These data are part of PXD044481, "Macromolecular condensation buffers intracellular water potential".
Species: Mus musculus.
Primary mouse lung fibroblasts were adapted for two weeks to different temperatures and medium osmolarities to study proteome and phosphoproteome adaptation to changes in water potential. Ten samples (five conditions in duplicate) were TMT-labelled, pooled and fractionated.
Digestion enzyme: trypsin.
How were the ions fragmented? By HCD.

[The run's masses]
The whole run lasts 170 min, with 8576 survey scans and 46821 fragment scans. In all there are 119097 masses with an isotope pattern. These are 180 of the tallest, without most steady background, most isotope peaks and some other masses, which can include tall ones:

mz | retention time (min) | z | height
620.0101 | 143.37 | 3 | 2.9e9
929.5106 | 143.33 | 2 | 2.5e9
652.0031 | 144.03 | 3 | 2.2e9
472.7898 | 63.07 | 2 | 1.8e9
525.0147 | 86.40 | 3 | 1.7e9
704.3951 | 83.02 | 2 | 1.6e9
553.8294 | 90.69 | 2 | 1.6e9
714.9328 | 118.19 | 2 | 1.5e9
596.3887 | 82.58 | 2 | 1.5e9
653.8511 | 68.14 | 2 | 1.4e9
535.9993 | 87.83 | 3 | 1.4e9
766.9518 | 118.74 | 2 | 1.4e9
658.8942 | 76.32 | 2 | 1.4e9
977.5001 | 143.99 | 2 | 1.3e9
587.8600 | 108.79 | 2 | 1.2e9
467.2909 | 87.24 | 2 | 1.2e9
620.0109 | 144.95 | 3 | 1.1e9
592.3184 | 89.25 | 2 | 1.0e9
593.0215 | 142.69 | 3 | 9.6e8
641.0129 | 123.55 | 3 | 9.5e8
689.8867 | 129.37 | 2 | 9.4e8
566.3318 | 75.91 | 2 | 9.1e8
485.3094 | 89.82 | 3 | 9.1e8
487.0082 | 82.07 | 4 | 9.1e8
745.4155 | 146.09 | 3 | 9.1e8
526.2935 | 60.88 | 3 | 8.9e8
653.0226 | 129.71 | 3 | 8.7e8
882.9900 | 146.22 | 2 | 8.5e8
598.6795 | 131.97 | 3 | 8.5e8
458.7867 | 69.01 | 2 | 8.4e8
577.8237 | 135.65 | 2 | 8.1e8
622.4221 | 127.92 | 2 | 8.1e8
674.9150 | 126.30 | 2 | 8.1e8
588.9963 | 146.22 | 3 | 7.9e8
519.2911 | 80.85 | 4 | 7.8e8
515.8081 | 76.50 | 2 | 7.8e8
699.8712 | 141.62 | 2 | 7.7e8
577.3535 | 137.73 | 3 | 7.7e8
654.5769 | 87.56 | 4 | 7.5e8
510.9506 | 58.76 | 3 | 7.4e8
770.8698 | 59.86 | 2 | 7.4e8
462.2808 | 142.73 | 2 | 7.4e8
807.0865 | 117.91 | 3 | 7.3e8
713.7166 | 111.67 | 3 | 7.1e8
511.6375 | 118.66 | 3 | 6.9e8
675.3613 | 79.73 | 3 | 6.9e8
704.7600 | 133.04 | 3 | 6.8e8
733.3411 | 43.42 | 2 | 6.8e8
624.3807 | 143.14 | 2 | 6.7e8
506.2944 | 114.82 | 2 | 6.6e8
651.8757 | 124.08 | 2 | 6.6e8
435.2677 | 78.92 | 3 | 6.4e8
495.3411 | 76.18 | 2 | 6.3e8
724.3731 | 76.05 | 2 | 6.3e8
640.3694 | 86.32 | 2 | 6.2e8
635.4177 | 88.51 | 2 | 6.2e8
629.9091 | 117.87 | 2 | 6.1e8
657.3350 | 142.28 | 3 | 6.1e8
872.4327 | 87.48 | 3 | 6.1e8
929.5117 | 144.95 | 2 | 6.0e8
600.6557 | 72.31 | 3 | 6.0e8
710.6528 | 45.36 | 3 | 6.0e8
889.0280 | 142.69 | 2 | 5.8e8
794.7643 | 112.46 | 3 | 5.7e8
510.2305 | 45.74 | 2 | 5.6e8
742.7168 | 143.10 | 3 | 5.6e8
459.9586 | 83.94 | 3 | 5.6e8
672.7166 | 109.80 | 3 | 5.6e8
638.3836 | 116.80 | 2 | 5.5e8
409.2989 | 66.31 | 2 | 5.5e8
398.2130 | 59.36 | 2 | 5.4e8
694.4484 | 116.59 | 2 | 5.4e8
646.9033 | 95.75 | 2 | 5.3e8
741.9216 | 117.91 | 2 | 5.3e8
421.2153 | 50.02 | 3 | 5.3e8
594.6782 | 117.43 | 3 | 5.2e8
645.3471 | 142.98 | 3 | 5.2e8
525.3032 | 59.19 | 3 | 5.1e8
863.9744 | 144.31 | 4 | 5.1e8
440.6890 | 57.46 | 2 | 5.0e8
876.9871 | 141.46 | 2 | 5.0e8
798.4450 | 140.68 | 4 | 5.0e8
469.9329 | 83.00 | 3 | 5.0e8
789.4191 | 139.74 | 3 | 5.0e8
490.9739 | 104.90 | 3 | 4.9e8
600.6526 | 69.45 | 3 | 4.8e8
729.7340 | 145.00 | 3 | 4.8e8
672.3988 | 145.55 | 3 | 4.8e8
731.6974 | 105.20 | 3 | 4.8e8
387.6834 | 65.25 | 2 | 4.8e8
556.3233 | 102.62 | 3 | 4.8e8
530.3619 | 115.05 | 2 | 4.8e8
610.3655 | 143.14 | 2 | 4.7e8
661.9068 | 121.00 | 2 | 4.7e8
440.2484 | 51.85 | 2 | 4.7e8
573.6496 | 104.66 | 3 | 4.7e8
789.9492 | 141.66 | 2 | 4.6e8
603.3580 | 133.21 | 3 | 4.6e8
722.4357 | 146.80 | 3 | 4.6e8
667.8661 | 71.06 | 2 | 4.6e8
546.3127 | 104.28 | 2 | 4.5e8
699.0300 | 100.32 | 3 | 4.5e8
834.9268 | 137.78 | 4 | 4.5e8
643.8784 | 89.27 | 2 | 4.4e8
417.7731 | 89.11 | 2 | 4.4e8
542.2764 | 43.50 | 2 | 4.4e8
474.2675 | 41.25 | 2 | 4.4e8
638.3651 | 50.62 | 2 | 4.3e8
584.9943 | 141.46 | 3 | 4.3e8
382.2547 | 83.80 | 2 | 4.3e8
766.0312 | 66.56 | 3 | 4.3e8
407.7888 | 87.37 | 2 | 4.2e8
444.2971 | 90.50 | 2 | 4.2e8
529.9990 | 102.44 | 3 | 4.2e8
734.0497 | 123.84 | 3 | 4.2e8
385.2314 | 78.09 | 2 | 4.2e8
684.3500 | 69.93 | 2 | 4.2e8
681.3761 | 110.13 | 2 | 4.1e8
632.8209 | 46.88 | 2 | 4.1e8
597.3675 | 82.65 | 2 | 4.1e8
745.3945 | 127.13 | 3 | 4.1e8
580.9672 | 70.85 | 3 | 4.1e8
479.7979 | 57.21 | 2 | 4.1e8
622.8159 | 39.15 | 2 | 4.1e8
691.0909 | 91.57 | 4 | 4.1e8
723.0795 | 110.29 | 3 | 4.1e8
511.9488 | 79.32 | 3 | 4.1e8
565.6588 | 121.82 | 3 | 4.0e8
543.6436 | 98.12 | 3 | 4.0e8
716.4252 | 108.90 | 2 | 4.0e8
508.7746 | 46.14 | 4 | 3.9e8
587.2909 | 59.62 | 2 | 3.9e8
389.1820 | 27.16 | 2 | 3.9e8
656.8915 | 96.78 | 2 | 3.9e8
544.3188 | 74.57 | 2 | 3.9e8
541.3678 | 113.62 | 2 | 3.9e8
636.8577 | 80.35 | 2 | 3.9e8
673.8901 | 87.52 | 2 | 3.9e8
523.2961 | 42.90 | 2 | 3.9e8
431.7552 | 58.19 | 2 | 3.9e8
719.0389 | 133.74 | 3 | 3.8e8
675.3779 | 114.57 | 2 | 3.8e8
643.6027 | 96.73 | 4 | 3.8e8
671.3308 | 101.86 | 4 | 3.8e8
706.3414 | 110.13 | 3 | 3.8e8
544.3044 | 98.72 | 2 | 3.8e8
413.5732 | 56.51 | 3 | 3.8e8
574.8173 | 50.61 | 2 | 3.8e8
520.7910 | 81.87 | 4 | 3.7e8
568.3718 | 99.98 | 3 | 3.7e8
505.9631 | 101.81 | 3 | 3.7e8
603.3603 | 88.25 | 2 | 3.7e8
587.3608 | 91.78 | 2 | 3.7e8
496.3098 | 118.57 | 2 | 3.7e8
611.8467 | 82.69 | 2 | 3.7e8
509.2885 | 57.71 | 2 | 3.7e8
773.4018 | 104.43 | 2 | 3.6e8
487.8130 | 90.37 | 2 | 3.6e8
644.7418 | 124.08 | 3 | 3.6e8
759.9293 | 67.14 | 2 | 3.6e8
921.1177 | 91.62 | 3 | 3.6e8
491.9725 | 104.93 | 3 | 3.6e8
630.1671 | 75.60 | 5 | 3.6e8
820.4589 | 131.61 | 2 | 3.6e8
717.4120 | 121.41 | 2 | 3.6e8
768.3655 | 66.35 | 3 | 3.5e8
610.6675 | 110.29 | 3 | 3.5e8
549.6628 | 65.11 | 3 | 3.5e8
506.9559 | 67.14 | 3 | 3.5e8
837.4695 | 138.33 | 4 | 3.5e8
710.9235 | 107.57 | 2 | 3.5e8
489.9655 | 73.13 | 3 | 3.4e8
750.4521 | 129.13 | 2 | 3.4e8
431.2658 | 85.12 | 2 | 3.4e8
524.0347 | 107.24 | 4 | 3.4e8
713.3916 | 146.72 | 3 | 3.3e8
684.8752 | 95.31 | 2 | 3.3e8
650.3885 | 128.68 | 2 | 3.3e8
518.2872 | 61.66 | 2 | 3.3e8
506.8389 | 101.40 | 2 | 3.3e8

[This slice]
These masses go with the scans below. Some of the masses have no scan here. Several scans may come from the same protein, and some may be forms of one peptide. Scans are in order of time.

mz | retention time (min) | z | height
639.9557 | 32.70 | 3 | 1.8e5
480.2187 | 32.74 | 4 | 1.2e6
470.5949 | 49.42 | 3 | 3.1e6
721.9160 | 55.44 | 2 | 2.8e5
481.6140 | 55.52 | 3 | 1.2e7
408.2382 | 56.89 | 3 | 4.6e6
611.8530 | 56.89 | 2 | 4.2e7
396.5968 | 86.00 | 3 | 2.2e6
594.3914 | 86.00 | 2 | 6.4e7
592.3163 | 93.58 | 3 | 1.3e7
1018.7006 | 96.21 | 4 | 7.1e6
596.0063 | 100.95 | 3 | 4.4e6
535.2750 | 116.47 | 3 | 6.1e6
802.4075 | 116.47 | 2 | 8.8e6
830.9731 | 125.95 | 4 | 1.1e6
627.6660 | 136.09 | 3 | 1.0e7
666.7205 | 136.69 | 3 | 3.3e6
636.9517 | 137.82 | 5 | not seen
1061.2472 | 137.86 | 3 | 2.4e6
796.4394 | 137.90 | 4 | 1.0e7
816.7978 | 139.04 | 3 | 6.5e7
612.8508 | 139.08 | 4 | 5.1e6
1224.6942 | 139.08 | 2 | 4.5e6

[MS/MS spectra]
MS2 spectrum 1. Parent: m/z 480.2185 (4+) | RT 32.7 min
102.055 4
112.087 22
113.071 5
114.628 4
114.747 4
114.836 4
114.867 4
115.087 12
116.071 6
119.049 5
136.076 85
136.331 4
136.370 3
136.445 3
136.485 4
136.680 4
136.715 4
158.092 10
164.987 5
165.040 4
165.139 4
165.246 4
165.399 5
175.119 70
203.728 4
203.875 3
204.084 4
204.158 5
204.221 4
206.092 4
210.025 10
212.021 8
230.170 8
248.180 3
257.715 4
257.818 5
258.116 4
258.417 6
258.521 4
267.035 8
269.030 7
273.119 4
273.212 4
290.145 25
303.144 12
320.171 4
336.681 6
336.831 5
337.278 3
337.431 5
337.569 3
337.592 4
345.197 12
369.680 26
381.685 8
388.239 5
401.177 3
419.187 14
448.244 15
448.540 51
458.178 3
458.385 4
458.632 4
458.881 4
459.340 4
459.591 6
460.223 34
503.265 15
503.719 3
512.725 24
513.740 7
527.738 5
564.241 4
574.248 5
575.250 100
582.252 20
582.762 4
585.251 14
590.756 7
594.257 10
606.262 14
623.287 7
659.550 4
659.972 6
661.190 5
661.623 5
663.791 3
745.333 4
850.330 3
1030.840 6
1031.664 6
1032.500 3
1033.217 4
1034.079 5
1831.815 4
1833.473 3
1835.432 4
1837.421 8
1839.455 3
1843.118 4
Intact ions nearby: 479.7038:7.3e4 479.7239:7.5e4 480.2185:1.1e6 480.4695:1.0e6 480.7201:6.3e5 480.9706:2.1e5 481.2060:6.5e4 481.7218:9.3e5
Ion assignments:
175.12 y1
290.15 y2
419.19 y3
582.25 y4
369.68 y5++
512.73 y9++
448.54 y11+++
345.20 b1
460.22 b2
575.25 b3
590.76 b9++
158.09 y1-NH3
273.12 y2-NH3
401.18 y3-H2O
564.24 y4-H2O
503.72 y9-H2O++
663.79 y11-NH3++
320.17 int. YR
102.06 Imm-E
112.09 Imm-R-NH3
136.08 Imm-Y
230.17 tag ion
Candidates, best first:
- [TMT6plex]-DDDYRGGGDRYEDR - 0.99
Protein: Eukaryotic translation initiation factor 4B (Eif4b, Q8BGD9)

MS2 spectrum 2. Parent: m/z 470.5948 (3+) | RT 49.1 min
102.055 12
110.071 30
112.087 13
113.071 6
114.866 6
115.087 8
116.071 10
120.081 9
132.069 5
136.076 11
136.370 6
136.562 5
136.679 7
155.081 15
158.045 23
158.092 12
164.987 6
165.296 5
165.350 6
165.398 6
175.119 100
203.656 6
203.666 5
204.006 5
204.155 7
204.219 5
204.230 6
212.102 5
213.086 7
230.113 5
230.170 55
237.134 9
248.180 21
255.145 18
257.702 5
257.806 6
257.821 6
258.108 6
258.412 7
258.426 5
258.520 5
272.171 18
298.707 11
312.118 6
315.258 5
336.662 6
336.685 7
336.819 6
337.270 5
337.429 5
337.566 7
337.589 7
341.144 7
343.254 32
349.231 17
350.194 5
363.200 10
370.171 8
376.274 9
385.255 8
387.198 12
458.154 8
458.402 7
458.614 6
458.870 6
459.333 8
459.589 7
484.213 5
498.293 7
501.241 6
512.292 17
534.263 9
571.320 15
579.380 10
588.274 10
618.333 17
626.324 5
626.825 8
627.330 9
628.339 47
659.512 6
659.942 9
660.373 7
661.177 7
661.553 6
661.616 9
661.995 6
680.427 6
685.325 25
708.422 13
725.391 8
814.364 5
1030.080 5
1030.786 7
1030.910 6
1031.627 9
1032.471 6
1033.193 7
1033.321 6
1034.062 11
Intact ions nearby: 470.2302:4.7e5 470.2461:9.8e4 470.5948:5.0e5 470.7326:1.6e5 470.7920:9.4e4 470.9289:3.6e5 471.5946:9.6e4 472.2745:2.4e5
Ion assignments:
175.12 y1
387.20 y3
501.24 y4
588.27 y5
685.33 y6
814.36 y7
534.26 y9++
343.25 b1
298.71 b3++
512.29 b7++
618.33 b9++
158.09 y1-NH3
370.17 y3-NH3
484.21 y4-NH3
579.38 b3-NH3
708.42 b4-NH3
315.26 a1
102.06 Imm-E
112.09 Imm-R-NH3
230.17 tag ion
Candidates, best first:
- [TMT6plex]-LPREPSNPDR - 0.99
Protein: Eukaryotic translation initiation factor 4B (Eif4b, Q8BGD9)

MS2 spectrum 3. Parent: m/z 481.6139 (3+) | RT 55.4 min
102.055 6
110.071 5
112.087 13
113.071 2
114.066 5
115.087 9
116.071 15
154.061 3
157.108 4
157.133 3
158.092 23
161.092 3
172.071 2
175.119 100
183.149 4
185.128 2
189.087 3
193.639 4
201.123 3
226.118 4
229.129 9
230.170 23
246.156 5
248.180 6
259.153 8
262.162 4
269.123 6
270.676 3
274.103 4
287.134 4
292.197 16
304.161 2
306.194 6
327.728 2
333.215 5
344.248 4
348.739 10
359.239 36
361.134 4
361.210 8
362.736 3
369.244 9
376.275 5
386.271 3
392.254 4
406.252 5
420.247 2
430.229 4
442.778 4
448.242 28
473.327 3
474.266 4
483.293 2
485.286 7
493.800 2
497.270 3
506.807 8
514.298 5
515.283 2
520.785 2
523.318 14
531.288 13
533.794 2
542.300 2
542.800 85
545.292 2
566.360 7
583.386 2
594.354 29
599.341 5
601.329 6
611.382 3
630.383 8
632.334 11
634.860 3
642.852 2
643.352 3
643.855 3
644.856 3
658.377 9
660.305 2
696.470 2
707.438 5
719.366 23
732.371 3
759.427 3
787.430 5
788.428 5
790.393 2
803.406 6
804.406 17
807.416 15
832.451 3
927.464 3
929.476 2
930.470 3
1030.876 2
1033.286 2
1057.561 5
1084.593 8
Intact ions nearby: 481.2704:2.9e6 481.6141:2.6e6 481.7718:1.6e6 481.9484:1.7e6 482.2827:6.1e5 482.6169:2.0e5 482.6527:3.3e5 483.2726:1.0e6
Ion assignments:
175.12 y1
246.16 y2
359.24 y3
474.27 y4
531.29 y5
632.33 y6
719.37 y7
832.45 y8
1057.56 y11
386.27 b1
193.64 b1++
270.68 b3++
611.38 b4
306.19 b4++
362.74 b5++
406.25 b6++
485.29 b8++
1084.59 b9
542.80 b9++
599.34 b10++
634.86 b11++
157.11 y1-H2O
158.09 y1-NH3
229.13 y2-NH3
523.32 b3-NH3
262.16 b3-NH3++
594.35 b4-NH3
707.44 b5-NH3
533.79 b9-H2O++
583.39 a4
157.13 int. AI-CO
161.09 int. ST-CO
185.13 int. AI
189.09 int. ST
201.12 int. IS
226.12 int. PGA
274.10 int. TGD
361.13 int. STGD
112.09 Imm-R-NH3
230.17 tag ion
Candidates, best first:
- [TMT6plex]-RPGAISTGDIAR - 0.99
Protein: Large ribosomal subunit protein uL3m (Mrpl3, Q99N95)

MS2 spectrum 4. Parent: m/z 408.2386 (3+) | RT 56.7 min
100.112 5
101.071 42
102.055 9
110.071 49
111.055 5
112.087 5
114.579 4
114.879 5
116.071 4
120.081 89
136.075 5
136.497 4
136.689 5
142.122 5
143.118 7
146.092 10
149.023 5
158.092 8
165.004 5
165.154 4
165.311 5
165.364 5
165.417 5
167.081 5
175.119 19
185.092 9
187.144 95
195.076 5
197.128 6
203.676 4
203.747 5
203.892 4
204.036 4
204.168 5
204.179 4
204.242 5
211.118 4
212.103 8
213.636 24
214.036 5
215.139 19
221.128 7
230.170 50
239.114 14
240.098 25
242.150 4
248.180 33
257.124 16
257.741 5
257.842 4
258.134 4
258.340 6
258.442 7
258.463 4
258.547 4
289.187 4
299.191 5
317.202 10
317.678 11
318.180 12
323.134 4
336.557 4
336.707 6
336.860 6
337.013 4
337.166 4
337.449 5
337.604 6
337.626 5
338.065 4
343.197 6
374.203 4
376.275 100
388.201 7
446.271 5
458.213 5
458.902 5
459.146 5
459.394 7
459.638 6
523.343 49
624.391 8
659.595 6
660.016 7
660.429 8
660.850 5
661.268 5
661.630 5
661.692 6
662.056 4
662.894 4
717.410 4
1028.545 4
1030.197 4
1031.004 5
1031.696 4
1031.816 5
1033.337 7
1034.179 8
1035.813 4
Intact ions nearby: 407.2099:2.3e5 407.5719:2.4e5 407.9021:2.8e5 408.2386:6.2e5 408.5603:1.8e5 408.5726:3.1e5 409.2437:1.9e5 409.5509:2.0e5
Ion assignments:
376.28 y1
523.34 y2
624.39 y3
336.86 y6+++
215.14 b2
343.20 b3
197.13 b2-H2O
187.14 a2
101.07 Imm-Q
120.08 Imm-F
230.17 tag ion
Candidates, best first:
- TLQQQTFK[TMT6plex] - 0.98
Protein: UV excision repair protein RAD23 homolog B (Rad23b, P54728) (or a close relative)

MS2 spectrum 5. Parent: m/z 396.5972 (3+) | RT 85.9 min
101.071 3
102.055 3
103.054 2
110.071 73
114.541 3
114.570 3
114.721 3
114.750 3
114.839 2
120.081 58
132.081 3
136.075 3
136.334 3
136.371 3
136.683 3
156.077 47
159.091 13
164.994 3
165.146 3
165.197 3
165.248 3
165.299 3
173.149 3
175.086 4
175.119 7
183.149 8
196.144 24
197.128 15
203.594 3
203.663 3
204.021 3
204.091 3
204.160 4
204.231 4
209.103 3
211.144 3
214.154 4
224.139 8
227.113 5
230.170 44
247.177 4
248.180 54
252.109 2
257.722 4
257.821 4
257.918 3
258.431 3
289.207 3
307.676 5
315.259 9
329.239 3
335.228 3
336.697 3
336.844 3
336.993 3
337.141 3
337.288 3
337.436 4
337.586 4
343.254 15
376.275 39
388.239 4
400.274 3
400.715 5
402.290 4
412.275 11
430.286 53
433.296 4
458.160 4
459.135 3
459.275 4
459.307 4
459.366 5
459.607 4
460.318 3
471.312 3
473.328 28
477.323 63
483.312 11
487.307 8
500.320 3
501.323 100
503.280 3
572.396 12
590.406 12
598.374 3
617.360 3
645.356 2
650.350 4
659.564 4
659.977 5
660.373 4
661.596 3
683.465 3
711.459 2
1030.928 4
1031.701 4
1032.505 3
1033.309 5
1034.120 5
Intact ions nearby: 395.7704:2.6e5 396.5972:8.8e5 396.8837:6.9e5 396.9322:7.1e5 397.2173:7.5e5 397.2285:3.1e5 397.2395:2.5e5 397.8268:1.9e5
Ion assignments:
376.28 y1
477.32 y2
590.41 y3
343.25 b1
430.29 b2
501.32 b3
598.37 b4
711.46 b5
572.40 y3-H2O
335.23 y4-H2O++
412.28 b2-H2O
483.31 b3-H2O
315.26 a1
402.29 a2
473.33 a3
683.47 a5
230.17 tag ion
Candidates, best first:
- [TMT6plex]-ISAPLTK[TMT6plex] - 0.99
Protein: Flotillin-2 (Flot2, Q60634)

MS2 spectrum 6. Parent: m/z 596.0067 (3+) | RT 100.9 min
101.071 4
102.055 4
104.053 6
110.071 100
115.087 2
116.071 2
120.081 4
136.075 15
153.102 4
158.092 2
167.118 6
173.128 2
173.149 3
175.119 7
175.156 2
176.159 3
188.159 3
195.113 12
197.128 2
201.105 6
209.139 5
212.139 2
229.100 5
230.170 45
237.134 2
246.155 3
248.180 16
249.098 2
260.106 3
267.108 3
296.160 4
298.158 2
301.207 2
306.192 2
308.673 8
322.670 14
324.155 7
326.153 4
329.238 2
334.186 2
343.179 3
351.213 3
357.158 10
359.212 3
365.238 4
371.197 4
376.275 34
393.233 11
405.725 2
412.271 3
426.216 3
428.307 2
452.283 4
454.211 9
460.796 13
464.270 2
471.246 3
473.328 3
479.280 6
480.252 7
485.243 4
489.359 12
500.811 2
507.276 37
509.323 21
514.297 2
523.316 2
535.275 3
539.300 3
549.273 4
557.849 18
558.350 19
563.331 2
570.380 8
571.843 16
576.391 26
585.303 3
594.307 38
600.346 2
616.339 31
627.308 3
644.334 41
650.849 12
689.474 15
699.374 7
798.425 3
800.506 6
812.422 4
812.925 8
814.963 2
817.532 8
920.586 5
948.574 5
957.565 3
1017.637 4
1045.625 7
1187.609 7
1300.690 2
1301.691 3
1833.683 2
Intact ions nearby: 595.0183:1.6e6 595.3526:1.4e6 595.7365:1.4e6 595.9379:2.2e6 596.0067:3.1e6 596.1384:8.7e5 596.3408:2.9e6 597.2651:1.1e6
Ion assignments:
376.28 y1
489.36 y2
576.39 y3
689.47 y4
817.53 y5
948.57 y6
1045.63 y7
523.32 y7++
571.84 y8++
393.23 b1
507.28 b2
644.33 b3
322.67 b3++
371.20 b4++
485.24 b6++
549.27 b7++
800.51 y5-NH3
563.33 y8-NH3++
627.31 b3-NH3
365.24 a1
479.28 a2
616.34 a3
167.12 int. PP-CO
195.11 int. PP
201.11 int. PM-CO
229.10 int. PM
260.11 int. MQ
326.15 int. PPM
357.16 int. PMQ
454.21 int. PPMQ
101.07 Imm-Q
104.05 Imm-M
110.07 Imm-H
136.08 Imm-Y
230.17 tag ion
Candidates, best first:
- [TMT6plex]-YNHPPMQLSLK[TMT6plex] - 0.99
Protein: DENN domain-containing protein 2B (Dennd2b, Q924W7)

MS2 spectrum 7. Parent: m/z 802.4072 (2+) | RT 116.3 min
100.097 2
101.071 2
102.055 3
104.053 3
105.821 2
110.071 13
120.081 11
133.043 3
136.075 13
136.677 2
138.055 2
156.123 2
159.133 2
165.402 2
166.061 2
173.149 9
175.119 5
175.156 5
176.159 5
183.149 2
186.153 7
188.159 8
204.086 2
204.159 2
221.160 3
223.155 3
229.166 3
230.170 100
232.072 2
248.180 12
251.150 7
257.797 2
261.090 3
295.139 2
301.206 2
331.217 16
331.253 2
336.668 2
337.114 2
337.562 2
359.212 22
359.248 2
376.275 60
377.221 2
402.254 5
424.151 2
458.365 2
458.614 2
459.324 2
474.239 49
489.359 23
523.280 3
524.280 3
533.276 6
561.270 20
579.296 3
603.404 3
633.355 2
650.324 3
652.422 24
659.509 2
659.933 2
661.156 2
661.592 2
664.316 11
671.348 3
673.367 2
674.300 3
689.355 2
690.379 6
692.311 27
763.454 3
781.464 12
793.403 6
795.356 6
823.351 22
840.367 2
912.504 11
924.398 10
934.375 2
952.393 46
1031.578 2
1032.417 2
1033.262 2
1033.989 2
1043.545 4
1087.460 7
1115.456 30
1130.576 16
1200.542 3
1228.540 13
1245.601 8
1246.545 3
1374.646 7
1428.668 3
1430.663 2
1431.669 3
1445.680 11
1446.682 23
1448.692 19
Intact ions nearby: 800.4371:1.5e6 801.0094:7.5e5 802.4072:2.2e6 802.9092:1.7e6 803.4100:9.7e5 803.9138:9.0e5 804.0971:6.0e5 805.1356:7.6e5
Ion assignments:
376.28 y1
489.36 y2
652.42 y3
781.46 y4
912.50 y5
1043.55 y6
1130.58 y7
1245.60 y8
359.21 b1
474.24 b2
561.27 b3
692.31 b4
823.35 b5
952.39 b6
1115.46 b7
1228.54 b8
359.25 y1-NH3
763.45 y4-H2O
674.30 b4-H2O
934.38 b6-H2O
331.22 a1
533.28 a3
664.32 a4
795.36 a5
924.40 a6
1087.46 a7
1200.54 a8
793.40 p-H2O++
261.09 int. ME
424.15 int. MEY
102.06 Imm-E
104.05 Imm-M
136.08 Imm-Y
230.17 tag ion
Candidates, best first:
- [TMT6plex]-EDSMMEYLK[TMT6plex] - 0.99
Protein: Radixin (Rdx, P26043)

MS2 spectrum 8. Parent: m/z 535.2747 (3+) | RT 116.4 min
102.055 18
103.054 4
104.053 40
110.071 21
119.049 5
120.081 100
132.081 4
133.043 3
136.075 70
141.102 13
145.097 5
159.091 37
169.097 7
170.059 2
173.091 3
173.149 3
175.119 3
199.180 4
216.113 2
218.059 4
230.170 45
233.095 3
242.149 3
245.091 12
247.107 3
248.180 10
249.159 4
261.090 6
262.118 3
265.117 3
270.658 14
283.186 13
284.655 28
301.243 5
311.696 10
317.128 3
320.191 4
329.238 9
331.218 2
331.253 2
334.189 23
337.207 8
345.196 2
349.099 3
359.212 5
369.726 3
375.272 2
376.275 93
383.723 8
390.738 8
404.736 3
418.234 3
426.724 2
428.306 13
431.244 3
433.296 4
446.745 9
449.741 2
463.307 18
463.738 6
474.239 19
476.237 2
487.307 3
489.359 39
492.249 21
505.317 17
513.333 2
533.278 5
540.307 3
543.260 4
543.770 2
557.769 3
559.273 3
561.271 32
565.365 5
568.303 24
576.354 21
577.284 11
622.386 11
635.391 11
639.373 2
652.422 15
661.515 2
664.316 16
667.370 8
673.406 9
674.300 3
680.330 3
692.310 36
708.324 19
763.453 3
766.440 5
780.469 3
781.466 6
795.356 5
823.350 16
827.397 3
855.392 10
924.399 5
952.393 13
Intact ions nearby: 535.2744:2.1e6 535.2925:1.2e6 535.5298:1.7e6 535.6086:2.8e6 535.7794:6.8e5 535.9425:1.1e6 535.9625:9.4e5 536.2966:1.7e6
Same neutral mass as scan 7, at another charge and at about the same time. The peaks in common include scan 7's b3, b4, b5, b6, y1, y2, y3 and y4.
Ion assignments:
376.28 y1
489.36 y2
652.42 y3
781.47 y4
359.21 b1
474.24 b2
561.27 b3
692.31 b4
823.35 b5
952.39 b6
635.39 y3-NH3
763.45 y4-H2O
543.26 b3-H2O
674.30 b4-H2O
331.22 a1
533.28 a3
664.32 a4
795.36 a5
924.40 a6
102.06 Imm-E
104.05 Imm-M
136.08 Imm-Y
230.17 tag ion
Candidates, best first:
- [TMT6plex]-EDSMMEYLK[TMT6plex] - 0.99
Protein: Radixin (Rdx, P26043)

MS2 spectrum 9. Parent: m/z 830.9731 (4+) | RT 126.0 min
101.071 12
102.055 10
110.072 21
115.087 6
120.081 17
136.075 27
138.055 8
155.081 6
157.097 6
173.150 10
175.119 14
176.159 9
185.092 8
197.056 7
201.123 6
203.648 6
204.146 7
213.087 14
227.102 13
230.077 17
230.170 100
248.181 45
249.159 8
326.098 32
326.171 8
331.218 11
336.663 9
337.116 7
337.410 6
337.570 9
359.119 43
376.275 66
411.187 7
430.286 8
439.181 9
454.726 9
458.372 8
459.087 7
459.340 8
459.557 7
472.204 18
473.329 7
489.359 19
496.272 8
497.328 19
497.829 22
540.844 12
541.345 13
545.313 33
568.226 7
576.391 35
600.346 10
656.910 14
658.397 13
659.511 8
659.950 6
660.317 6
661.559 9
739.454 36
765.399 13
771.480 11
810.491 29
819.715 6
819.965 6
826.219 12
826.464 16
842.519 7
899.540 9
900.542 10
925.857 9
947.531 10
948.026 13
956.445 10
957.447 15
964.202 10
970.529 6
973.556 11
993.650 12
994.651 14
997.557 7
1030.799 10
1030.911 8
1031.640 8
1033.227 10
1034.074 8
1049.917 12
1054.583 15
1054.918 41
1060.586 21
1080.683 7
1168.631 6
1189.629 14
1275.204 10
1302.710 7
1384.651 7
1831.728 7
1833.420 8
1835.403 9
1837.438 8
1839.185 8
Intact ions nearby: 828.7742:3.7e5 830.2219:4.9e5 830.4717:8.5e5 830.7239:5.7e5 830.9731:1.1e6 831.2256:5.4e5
Ion assignments:
376.28 y1
993.65 y4
497.33 y4++
1080.68 y5
540.84 y5++
331.22 b1
430.29 b2
545.31 b3
658.40 b4
771.48 b5
842.52 b6
899.54 b7
826.46 b14++
101.07 Imm-Q
102.06 Imm-E
136.08 Imm-Y
230.17 tag ion
497.83 y4++ M+1
541.35 y5++ M+1
900.54 b7 M+1
994.65 y4 M+1
Candidates, best first:
- [TMT6plex]-TVDLLAGLGAERPETANTAQSPYK[TMT6plex]K[TMT6plex] picked at isotope +3 - 0.80
Protein: Trafficking protein particle complex subunit 10 (Trappc10, Q3TLI0), if the peptide is right

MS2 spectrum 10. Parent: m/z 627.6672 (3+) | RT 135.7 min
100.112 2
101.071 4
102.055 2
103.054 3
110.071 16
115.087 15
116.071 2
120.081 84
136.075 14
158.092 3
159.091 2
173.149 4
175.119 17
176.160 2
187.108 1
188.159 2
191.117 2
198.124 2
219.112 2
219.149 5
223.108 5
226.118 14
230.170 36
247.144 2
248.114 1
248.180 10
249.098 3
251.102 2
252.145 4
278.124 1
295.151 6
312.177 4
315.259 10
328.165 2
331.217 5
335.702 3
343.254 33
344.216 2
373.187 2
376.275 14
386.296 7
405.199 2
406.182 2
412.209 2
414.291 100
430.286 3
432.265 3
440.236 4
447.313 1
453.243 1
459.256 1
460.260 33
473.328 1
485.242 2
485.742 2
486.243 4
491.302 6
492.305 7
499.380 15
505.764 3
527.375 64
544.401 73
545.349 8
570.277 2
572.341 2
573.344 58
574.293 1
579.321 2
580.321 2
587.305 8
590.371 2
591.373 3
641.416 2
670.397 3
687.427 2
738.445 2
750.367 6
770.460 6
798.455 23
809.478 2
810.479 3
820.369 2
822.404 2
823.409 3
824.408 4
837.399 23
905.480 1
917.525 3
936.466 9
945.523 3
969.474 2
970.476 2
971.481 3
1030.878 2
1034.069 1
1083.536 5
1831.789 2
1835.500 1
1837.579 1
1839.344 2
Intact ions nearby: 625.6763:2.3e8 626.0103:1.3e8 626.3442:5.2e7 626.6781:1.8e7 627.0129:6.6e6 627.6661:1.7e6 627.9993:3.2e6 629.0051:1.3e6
Ion assignments:
175.12 y1
312.18 y2
440.24 y3
587.31 y4
750.37 y5
837.40 y6
936.47 y7
1083.54 y8
331.22 b1
460.26 b2
573.34 b3
670.40 b4
798.46 b5
945.52 b6
158.09 y1-NH3
295.15 y2-NH3
570.28 y4-NH3
820.37 y6-NH3
432.27 a2
545.35 a3
770.46 a5
917.53 a6
373.19 int. PQF
101.07 Imm-Q
102.06 Imm-E
110.07 Imm-H
120.08 Imm-F
136.08 Imm-Y
230.17 tag ion
Candidates, best first:
- [TMT6plex]-TELPQFVSYFQHR - 0.99
Protein: Tubulin--tyrosine ligase-like protein 12 (Ttll12, Q3UDE2)

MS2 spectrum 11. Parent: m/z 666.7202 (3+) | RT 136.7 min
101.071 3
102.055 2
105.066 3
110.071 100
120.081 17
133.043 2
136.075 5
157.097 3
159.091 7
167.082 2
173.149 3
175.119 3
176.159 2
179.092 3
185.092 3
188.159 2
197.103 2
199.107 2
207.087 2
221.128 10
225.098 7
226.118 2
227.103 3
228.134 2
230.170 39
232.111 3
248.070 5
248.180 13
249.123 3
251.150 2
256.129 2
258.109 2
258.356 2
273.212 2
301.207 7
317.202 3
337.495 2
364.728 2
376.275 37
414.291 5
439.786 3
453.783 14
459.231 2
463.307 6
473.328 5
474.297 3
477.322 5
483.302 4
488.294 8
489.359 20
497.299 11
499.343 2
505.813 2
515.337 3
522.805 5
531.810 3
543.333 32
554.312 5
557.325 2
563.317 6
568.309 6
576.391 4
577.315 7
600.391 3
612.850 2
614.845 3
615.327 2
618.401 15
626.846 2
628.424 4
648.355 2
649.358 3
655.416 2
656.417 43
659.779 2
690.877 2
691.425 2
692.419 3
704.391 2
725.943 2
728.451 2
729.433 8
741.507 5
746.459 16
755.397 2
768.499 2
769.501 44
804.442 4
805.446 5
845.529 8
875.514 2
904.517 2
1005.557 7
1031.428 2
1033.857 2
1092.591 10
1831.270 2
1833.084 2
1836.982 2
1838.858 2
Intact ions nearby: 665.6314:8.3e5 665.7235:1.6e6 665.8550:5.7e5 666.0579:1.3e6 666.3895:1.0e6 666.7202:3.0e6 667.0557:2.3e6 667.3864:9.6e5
Ion assignments:
376.28 y1
489.36 y2
618.40 y3
746.46 y4
845.53 y5
1005.56 y6
1092.59 y7
615.33 y8++
301.21 b1
414.29 b2
543.33 b3
656.42 b4
769.50 b5
453.78 b6++
497.30 b7++
577.32 b8++
626.85 b9++
690.88 b10++
755.40 b11++
600.39 y3-H2O
728.45 y4-H2O
729.43 y4-NH3
364.73 y4-H2O++
488.29 b7-H2O++
568.31 b8-H2O++
273.21 a1
515.34 a3
628.42 a4
741.51 a5
197.10 int. HS-CO
207.09 int. HS-H2O
225.10 int. HS
228.13 int. VQ
248.07 int. SC[Carbamidomethyl]
251.15 int. LH
258.11 int. QE
101.07 Imm-Q
102.06 Imm-E
110.07 Imm-H
133.04 Imm-C(cam)
230.17 tag ion
Candidates, best first:
- [TMT6plex]-ALELLHSC[Carbamidomethyl]VQELK[TMT6plex] - 0.99
Protein: Trafficking protein particle complex subunit 10 (Trappc10, Q3TLI0)

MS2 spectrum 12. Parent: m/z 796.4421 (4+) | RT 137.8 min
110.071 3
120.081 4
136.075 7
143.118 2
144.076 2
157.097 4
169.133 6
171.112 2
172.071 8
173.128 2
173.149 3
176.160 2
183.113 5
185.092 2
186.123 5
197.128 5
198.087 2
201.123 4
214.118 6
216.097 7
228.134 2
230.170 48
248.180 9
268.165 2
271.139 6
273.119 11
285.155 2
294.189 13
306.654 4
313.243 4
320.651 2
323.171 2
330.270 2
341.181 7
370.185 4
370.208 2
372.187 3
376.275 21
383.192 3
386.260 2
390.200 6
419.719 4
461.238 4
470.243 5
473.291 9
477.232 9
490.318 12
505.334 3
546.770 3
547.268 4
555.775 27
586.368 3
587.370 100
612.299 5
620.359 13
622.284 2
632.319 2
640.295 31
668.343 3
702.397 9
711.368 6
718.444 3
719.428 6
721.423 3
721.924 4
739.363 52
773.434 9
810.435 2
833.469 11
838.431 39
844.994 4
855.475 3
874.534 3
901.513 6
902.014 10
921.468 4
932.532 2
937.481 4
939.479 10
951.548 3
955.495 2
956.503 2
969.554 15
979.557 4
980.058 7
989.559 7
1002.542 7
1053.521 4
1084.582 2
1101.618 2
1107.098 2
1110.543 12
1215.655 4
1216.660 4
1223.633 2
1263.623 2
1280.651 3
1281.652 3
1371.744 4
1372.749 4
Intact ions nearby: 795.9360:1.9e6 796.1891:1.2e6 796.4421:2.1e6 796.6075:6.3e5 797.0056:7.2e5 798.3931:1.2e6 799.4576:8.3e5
Ion assignments:
376.28 y1
490.32 y2
587.37 y3
294.19 y3++
702.40 y4
773.43 y5
969.55 y7
1084.58 y8
721.42 y9++
901.51 y12++
979.56 y14++
390.20 b1
477.23 b2
640.30 b3
739.36 b4
838.43 b5
939.48 b6
1053.52 b7
1110.54 b8
1223.63 b9
1280.65 b10
473.29 y2-NH3
855.48 y6-NH3
951.55 y7-H2O
622.28 b3-H2O
921.47 b6-H2O
1263.62 b10-NH3
612.30 a3
711.37 a4
810.44 a5
143.12 int. GL-CO
144.08 int. NG-CO
157.10 int. GV
169.13 int. PV-CO
171.11 int. GL
172.07 int. NG
173.13 int. VT-CO
183.11 int. VT-H2O
186.12 int. VN-CO
197.13 int. PV
198.09 int. TN-H2O
201.12 int. VT
214.12 int. VN
216.10 int. TN
228.13 int. GLG
268.17 int. PVA
271.14 int. GVN
273.12 int. TNG
285.16 int. NGL
370.21 int. GVNV
372.19 int. VTNG
383.19 int. DPVA
505.33 int. FK[TMT6plex]
620.36 int. FK[TMT6plex]D
718.44 int. NVFK[TMT6plex]
719.43 int. VFK[TMT6plex]D
120.08 Imm-F
136.08 Imm-Y
230.17 tag ion
721.92 y9++ M+1
902.01 y12++ M+1
980.06 y14++ M+1
1281.65 b10 M+1
Candidates, best first:
- [TMT6plex]-C[Carbamidomethyl]SYVVTNGLGVNVFK[TMT6plex]DPVADPNK[TMT6plex] picked at isotope +2 - 0.99
Protein: Nicotinamide phosphoribosyltransferase (Nampt, Q99KQ4)

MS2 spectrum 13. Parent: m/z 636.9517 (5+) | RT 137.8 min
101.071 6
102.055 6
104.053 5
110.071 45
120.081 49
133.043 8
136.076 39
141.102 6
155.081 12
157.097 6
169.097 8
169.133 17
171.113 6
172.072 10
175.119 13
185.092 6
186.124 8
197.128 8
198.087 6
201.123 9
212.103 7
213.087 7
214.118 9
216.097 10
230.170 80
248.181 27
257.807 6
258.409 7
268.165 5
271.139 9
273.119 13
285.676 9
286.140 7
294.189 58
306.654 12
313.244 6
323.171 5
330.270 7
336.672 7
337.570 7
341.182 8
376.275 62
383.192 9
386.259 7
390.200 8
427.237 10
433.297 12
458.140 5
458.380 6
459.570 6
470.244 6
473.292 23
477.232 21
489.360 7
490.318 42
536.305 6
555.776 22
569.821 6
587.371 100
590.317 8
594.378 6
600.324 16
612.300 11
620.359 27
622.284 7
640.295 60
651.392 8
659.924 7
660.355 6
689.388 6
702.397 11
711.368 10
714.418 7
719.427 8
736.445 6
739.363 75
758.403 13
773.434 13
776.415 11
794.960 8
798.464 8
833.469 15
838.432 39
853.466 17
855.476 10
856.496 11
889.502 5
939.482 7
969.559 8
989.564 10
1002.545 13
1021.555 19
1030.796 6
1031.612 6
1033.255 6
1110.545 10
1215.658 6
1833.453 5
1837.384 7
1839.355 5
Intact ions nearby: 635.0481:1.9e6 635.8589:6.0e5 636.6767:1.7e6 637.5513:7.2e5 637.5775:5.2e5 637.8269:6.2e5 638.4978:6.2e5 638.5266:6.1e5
Ion assignments:
376.28 y1
490.32 y2
587.37 y3
294.19 y3++
702.40 y4
773.43 y5
969.56 y7
794.96 y10++
390.20 b1
477.23 b2
640.30 b3
739.36 b4
838.43 b5
939.48 b6
1110.55 b8
473.29 y2-NH3
285.68 y3-NH3++
855.48 y6-NH3
622.28 b3-H2O
612.30 a3
711.37 a4
157.10 int. GV
169.13 int. PV-CO
171.11 int. GL
172.07 int. NG
185.09 int. DP-CO
186.12 int. VN-CO
197.13 int. PV
198.09 int. TN-H2O
201.12 int. VT
212.10 int. PN
213.09 int. DP
214.12 int. VN
216.10 int. TN
268.17 int. PVA
271.14 int. GVN
273.12 int. TNG
286.14 int. VAD
383.19 int. DPVA
620.36 int. FK[TMT6plex]D
719.43 int. VFK[TMT6plex]D
120.08 Imm-F
133.04 Imm-C(cam)
136.08 Imm-Y
230.17 tag ion
Candidates, best first:
- [TMT6plex]-C[Carbamidomethyl]SYVVTNGLGVNVFK[TMT6plex]DPVADPNK[TMT6plex] - 0.99
Protein: Nicotinamide phosphoribosyltransferase (Nampt, Q99KQ4)

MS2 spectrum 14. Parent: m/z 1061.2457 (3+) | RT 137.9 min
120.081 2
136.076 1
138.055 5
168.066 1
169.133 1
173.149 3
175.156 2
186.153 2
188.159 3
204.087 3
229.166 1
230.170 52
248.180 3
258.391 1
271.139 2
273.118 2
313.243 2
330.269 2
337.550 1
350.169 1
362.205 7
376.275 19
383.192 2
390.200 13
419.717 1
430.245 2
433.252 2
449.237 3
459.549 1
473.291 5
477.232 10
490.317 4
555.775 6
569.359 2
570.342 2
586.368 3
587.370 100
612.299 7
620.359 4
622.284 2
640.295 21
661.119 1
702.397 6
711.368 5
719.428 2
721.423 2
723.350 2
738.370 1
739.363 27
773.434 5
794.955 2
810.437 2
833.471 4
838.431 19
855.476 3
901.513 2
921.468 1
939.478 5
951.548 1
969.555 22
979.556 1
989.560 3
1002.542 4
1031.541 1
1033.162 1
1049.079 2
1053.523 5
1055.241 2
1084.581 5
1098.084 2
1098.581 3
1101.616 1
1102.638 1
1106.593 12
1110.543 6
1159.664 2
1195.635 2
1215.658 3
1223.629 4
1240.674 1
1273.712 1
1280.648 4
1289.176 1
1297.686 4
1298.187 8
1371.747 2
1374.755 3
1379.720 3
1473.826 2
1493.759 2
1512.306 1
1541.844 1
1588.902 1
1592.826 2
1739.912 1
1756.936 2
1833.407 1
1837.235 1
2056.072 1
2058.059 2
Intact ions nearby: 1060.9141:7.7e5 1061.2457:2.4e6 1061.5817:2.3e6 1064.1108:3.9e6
Ion assignments:
376.28 y1
490.32 y2
587.37 y3
702.40 y4
773.43 y5
969.56 y7
1084.58 y8
721.42 y9++
1588.90 y10
794.96 y10++
901.51 y12++
979.56 y14++
390.20 b1
477.23 b2
640.30 b3
739.36 b4
838.43 b5
939.48 b6
1053.52 b7
1110.54 b8
1223.63 b9
1280.65 b10
1379.72 b11
1493.76 b12
1592.83 b13
1049.08 b15++
1106.59 b16++
1297.69 b20++
473.29 y2-NH3
569.36 y3-H2O
570.34 y3-NH3
855.48 y6-NH3
951.55 y7-H2O
622.28 b3-H2O
921.47 b6-H2O
1098.08 b16-NH3++
1289.18 b20-NH3++
362.21 a1
449.24 a2
612.30 a3
711.37 a4
810.44 a5
1195.64 a9
1055.24 p-NH3+++
271.14 int. GVN
273.12 int. TNG
350.17 int. SYV
383.19 int. DPVA
620.36 int. FK[TMT6plex]D
719.43 int. VFK[TMT6plex]D
120.08 Imm-F
136.08 Imm-Y
230.17 tag ion
1098.58 b16-NH3++ M+1
1298.19 b20++ M+1
Candidates, best first:
- [TMT6plex]-C[Carbamidomethyl]SYVVTNGLGVNVFK[TMT6plex]DPVADPNK[TMT6plex] picked at isotope +1 - 0.99
Protein: Nicotinamide phosphoribosyltransferase (Nampt, Q99KQ4)

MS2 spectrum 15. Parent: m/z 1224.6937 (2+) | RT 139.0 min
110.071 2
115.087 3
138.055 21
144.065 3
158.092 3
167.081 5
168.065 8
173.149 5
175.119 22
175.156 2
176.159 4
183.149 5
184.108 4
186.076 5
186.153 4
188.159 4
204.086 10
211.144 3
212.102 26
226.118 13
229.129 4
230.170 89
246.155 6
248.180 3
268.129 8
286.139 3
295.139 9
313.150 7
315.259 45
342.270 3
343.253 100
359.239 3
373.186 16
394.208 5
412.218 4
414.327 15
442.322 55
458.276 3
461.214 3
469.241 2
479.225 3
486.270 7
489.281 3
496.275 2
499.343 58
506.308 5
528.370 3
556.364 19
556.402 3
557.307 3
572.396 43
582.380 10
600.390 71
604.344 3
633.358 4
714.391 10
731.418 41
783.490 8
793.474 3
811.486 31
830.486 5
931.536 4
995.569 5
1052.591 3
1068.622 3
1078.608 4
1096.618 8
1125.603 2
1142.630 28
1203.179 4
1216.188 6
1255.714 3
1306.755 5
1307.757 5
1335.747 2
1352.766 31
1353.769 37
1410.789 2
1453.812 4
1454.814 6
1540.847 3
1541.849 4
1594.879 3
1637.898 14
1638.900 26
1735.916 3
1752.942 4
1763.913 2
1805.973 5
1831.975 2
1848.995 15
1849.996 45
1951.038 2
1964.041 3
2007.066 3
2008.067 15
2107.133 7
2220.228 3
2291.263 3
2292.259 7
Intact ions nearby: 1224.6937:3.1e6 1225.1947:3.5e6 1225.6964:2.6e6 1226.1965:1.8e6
Ion assignments:
175.12 y1
246.16 y2
359.24 y3
506.31 y4
731.42 y6
830.49 y7
931.54 y8
1142.63 y10
1255.71 y11
1352.77 y12
1453.81 y13
1540.85 y14
1637.90 y15
1849.00 y17
2007.07 y19
343.25 b1
442.32 b2
499.34 b3
600.39 b4
811.49 b6
995.57 b8
1096.62 b9
1306.76 b11
158.09 y1-NH3
229.13 y2-NH3
489.28 y4-NH3
714.39 y6-NH3
1125.60 y10-NH3
1335.75 y12-NH3
1831.98 y17-NH3
582.38 b4-H2O
793.47 b6-H2O
1078.61 b9-H2O
315.26 a1
414.33 a2
572.40 a4
783.49 a6
1068.62 a9
1216.19 p-NH3++
183.15 int. PL-CO
184.11 int. PN-CO
211.14 int. PL
212.10 int. PN
226.12 int. PQ
268.13 int. PST-H2O
286.14 int. PST
295.14 int. TPN-H2O
313.15 int. TPN
373.19 int. PQF
412.22 int. PNTV
486.27 int. PQFI
496.28 int. PSTPL
557.31 int. PQFIA
230.17 tag ion
1307.76 b11 M+1
1353.77 y12 M+1
1454.81 y13 M+1
1541.85 y14 M+1
1638.90 y15 M+1
Candidates, best first:
- [TMT6plex]-LVGTPNPSTPLPNTVPQFIAR - 0.99
Protein: RNA-binding protein with multiple splicing (Rbpms, Q9WVB0)

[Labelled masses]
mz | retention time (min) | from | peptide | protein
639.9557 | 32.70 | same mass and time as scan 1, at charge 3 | [TMT6plex]-DDDYRGGGDRYEDR | Eif4b
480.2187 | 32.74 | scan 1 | [TMT6plex]-DDDYRGGGDRYEDR | Eif4b
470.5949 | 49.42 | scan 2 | [TMT6plex]-LPREPSNPDR | Eif4b
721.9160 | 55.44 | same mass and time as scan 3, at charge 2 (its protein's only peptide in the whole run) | [TMT6plex]-RPGAISTGDIAR | Mrpl3 (rests on one peptide)
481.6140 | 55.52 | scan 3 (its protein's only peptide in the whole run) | [TMT6plex]-RPGAISTGDIAR | Mrpl3 (rests on one peptide)
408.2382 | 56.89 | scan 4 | TLQQQTFK[TMT6plex] | Rad23b (or a close relative)
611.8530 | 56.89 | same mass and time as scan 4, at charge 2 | TLQQQTFK[TMT6plex] | Rad23b (or a close relative)
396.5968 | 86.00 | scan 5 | [TMT6plex]-ISAPLTK[TMT6plex] | Flot2
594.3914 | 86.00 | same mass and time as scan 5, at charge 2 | [TMT6plex]-ISAPLTK[TMT6plex] | Flot2
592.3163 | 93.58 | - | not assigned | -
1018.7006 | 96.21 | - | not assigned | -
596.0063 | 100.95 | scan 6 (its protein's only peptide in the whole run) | [TMT6plex]-YNHPPMQLSLK[TMT6plex] | Dennd2b (rests on one peptide)
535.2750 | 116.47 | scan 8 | [TMT6plex]-EDSMMEYLK[TMT6plex] | Rdx
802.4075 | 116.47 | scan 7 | [TMT6plex]-EDSMMEYLK[TMT6plex] | Rdx
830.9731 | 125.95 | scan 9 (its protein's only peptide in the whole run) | [TMT6plex]-TVDLLAGLGAERPETANTAQSPYK[TMT6plex]K[TMT6plex] picked at isotope +3 (uncertain) | Trappc10, if the peptide is right (rests on one peptide)
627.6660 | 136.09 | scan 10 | [TMT6plex]-TELPQFVSYFQHR | Ttll12
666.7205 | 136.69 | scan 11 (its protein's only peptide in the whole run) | [TMT6plex]-ALELLHSC[Carbamidomethyl]VQELK[TMT6plex] | Trappc10 (rests on one peptide)
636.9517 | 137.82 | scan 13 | [TMT6plex]-C[Carbamidomethyl]SYVVTNGLGVNVFK[TMT6plex]DPVADPNK[TMT6plex] | Nampt
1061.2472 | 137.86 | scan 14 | [TMT6plex]-C[Carbamidomethyl]SYVVTNGLGVNVFK[TMT6plex]DPVADPNK[TMT6plex] picked at isotope +1 | Nampt
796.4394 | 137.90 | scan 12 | [TMT6plex]-C[Carbamidomethyl]SYVVTNGLGVNVFK[TMT6plex]DPVADPNK[TMT6plex] picked at isotope +2 | Nampt
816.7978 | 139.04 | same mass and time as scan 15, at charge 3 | [TMT6plex]-LVGTPNPSTPLPNTVPQFIAR | Rbpms
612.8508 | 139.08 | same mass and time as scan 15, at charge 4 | [TMT6plex]-LVGTPNPSTPLPNTVPQFIAR | Rbpms
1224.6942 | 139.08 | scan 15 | [TMT6plex]-LVGTPNPSTPLPNTVPQFIAR | Rbpms

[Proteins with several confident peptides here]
- Scans 1 and 2: 2 peptides of Eukaryotic translation initiation factor 4B (Eif4b, Q8BGD9). These scans cover residues 126-135 and 288-301 of its 611 residues.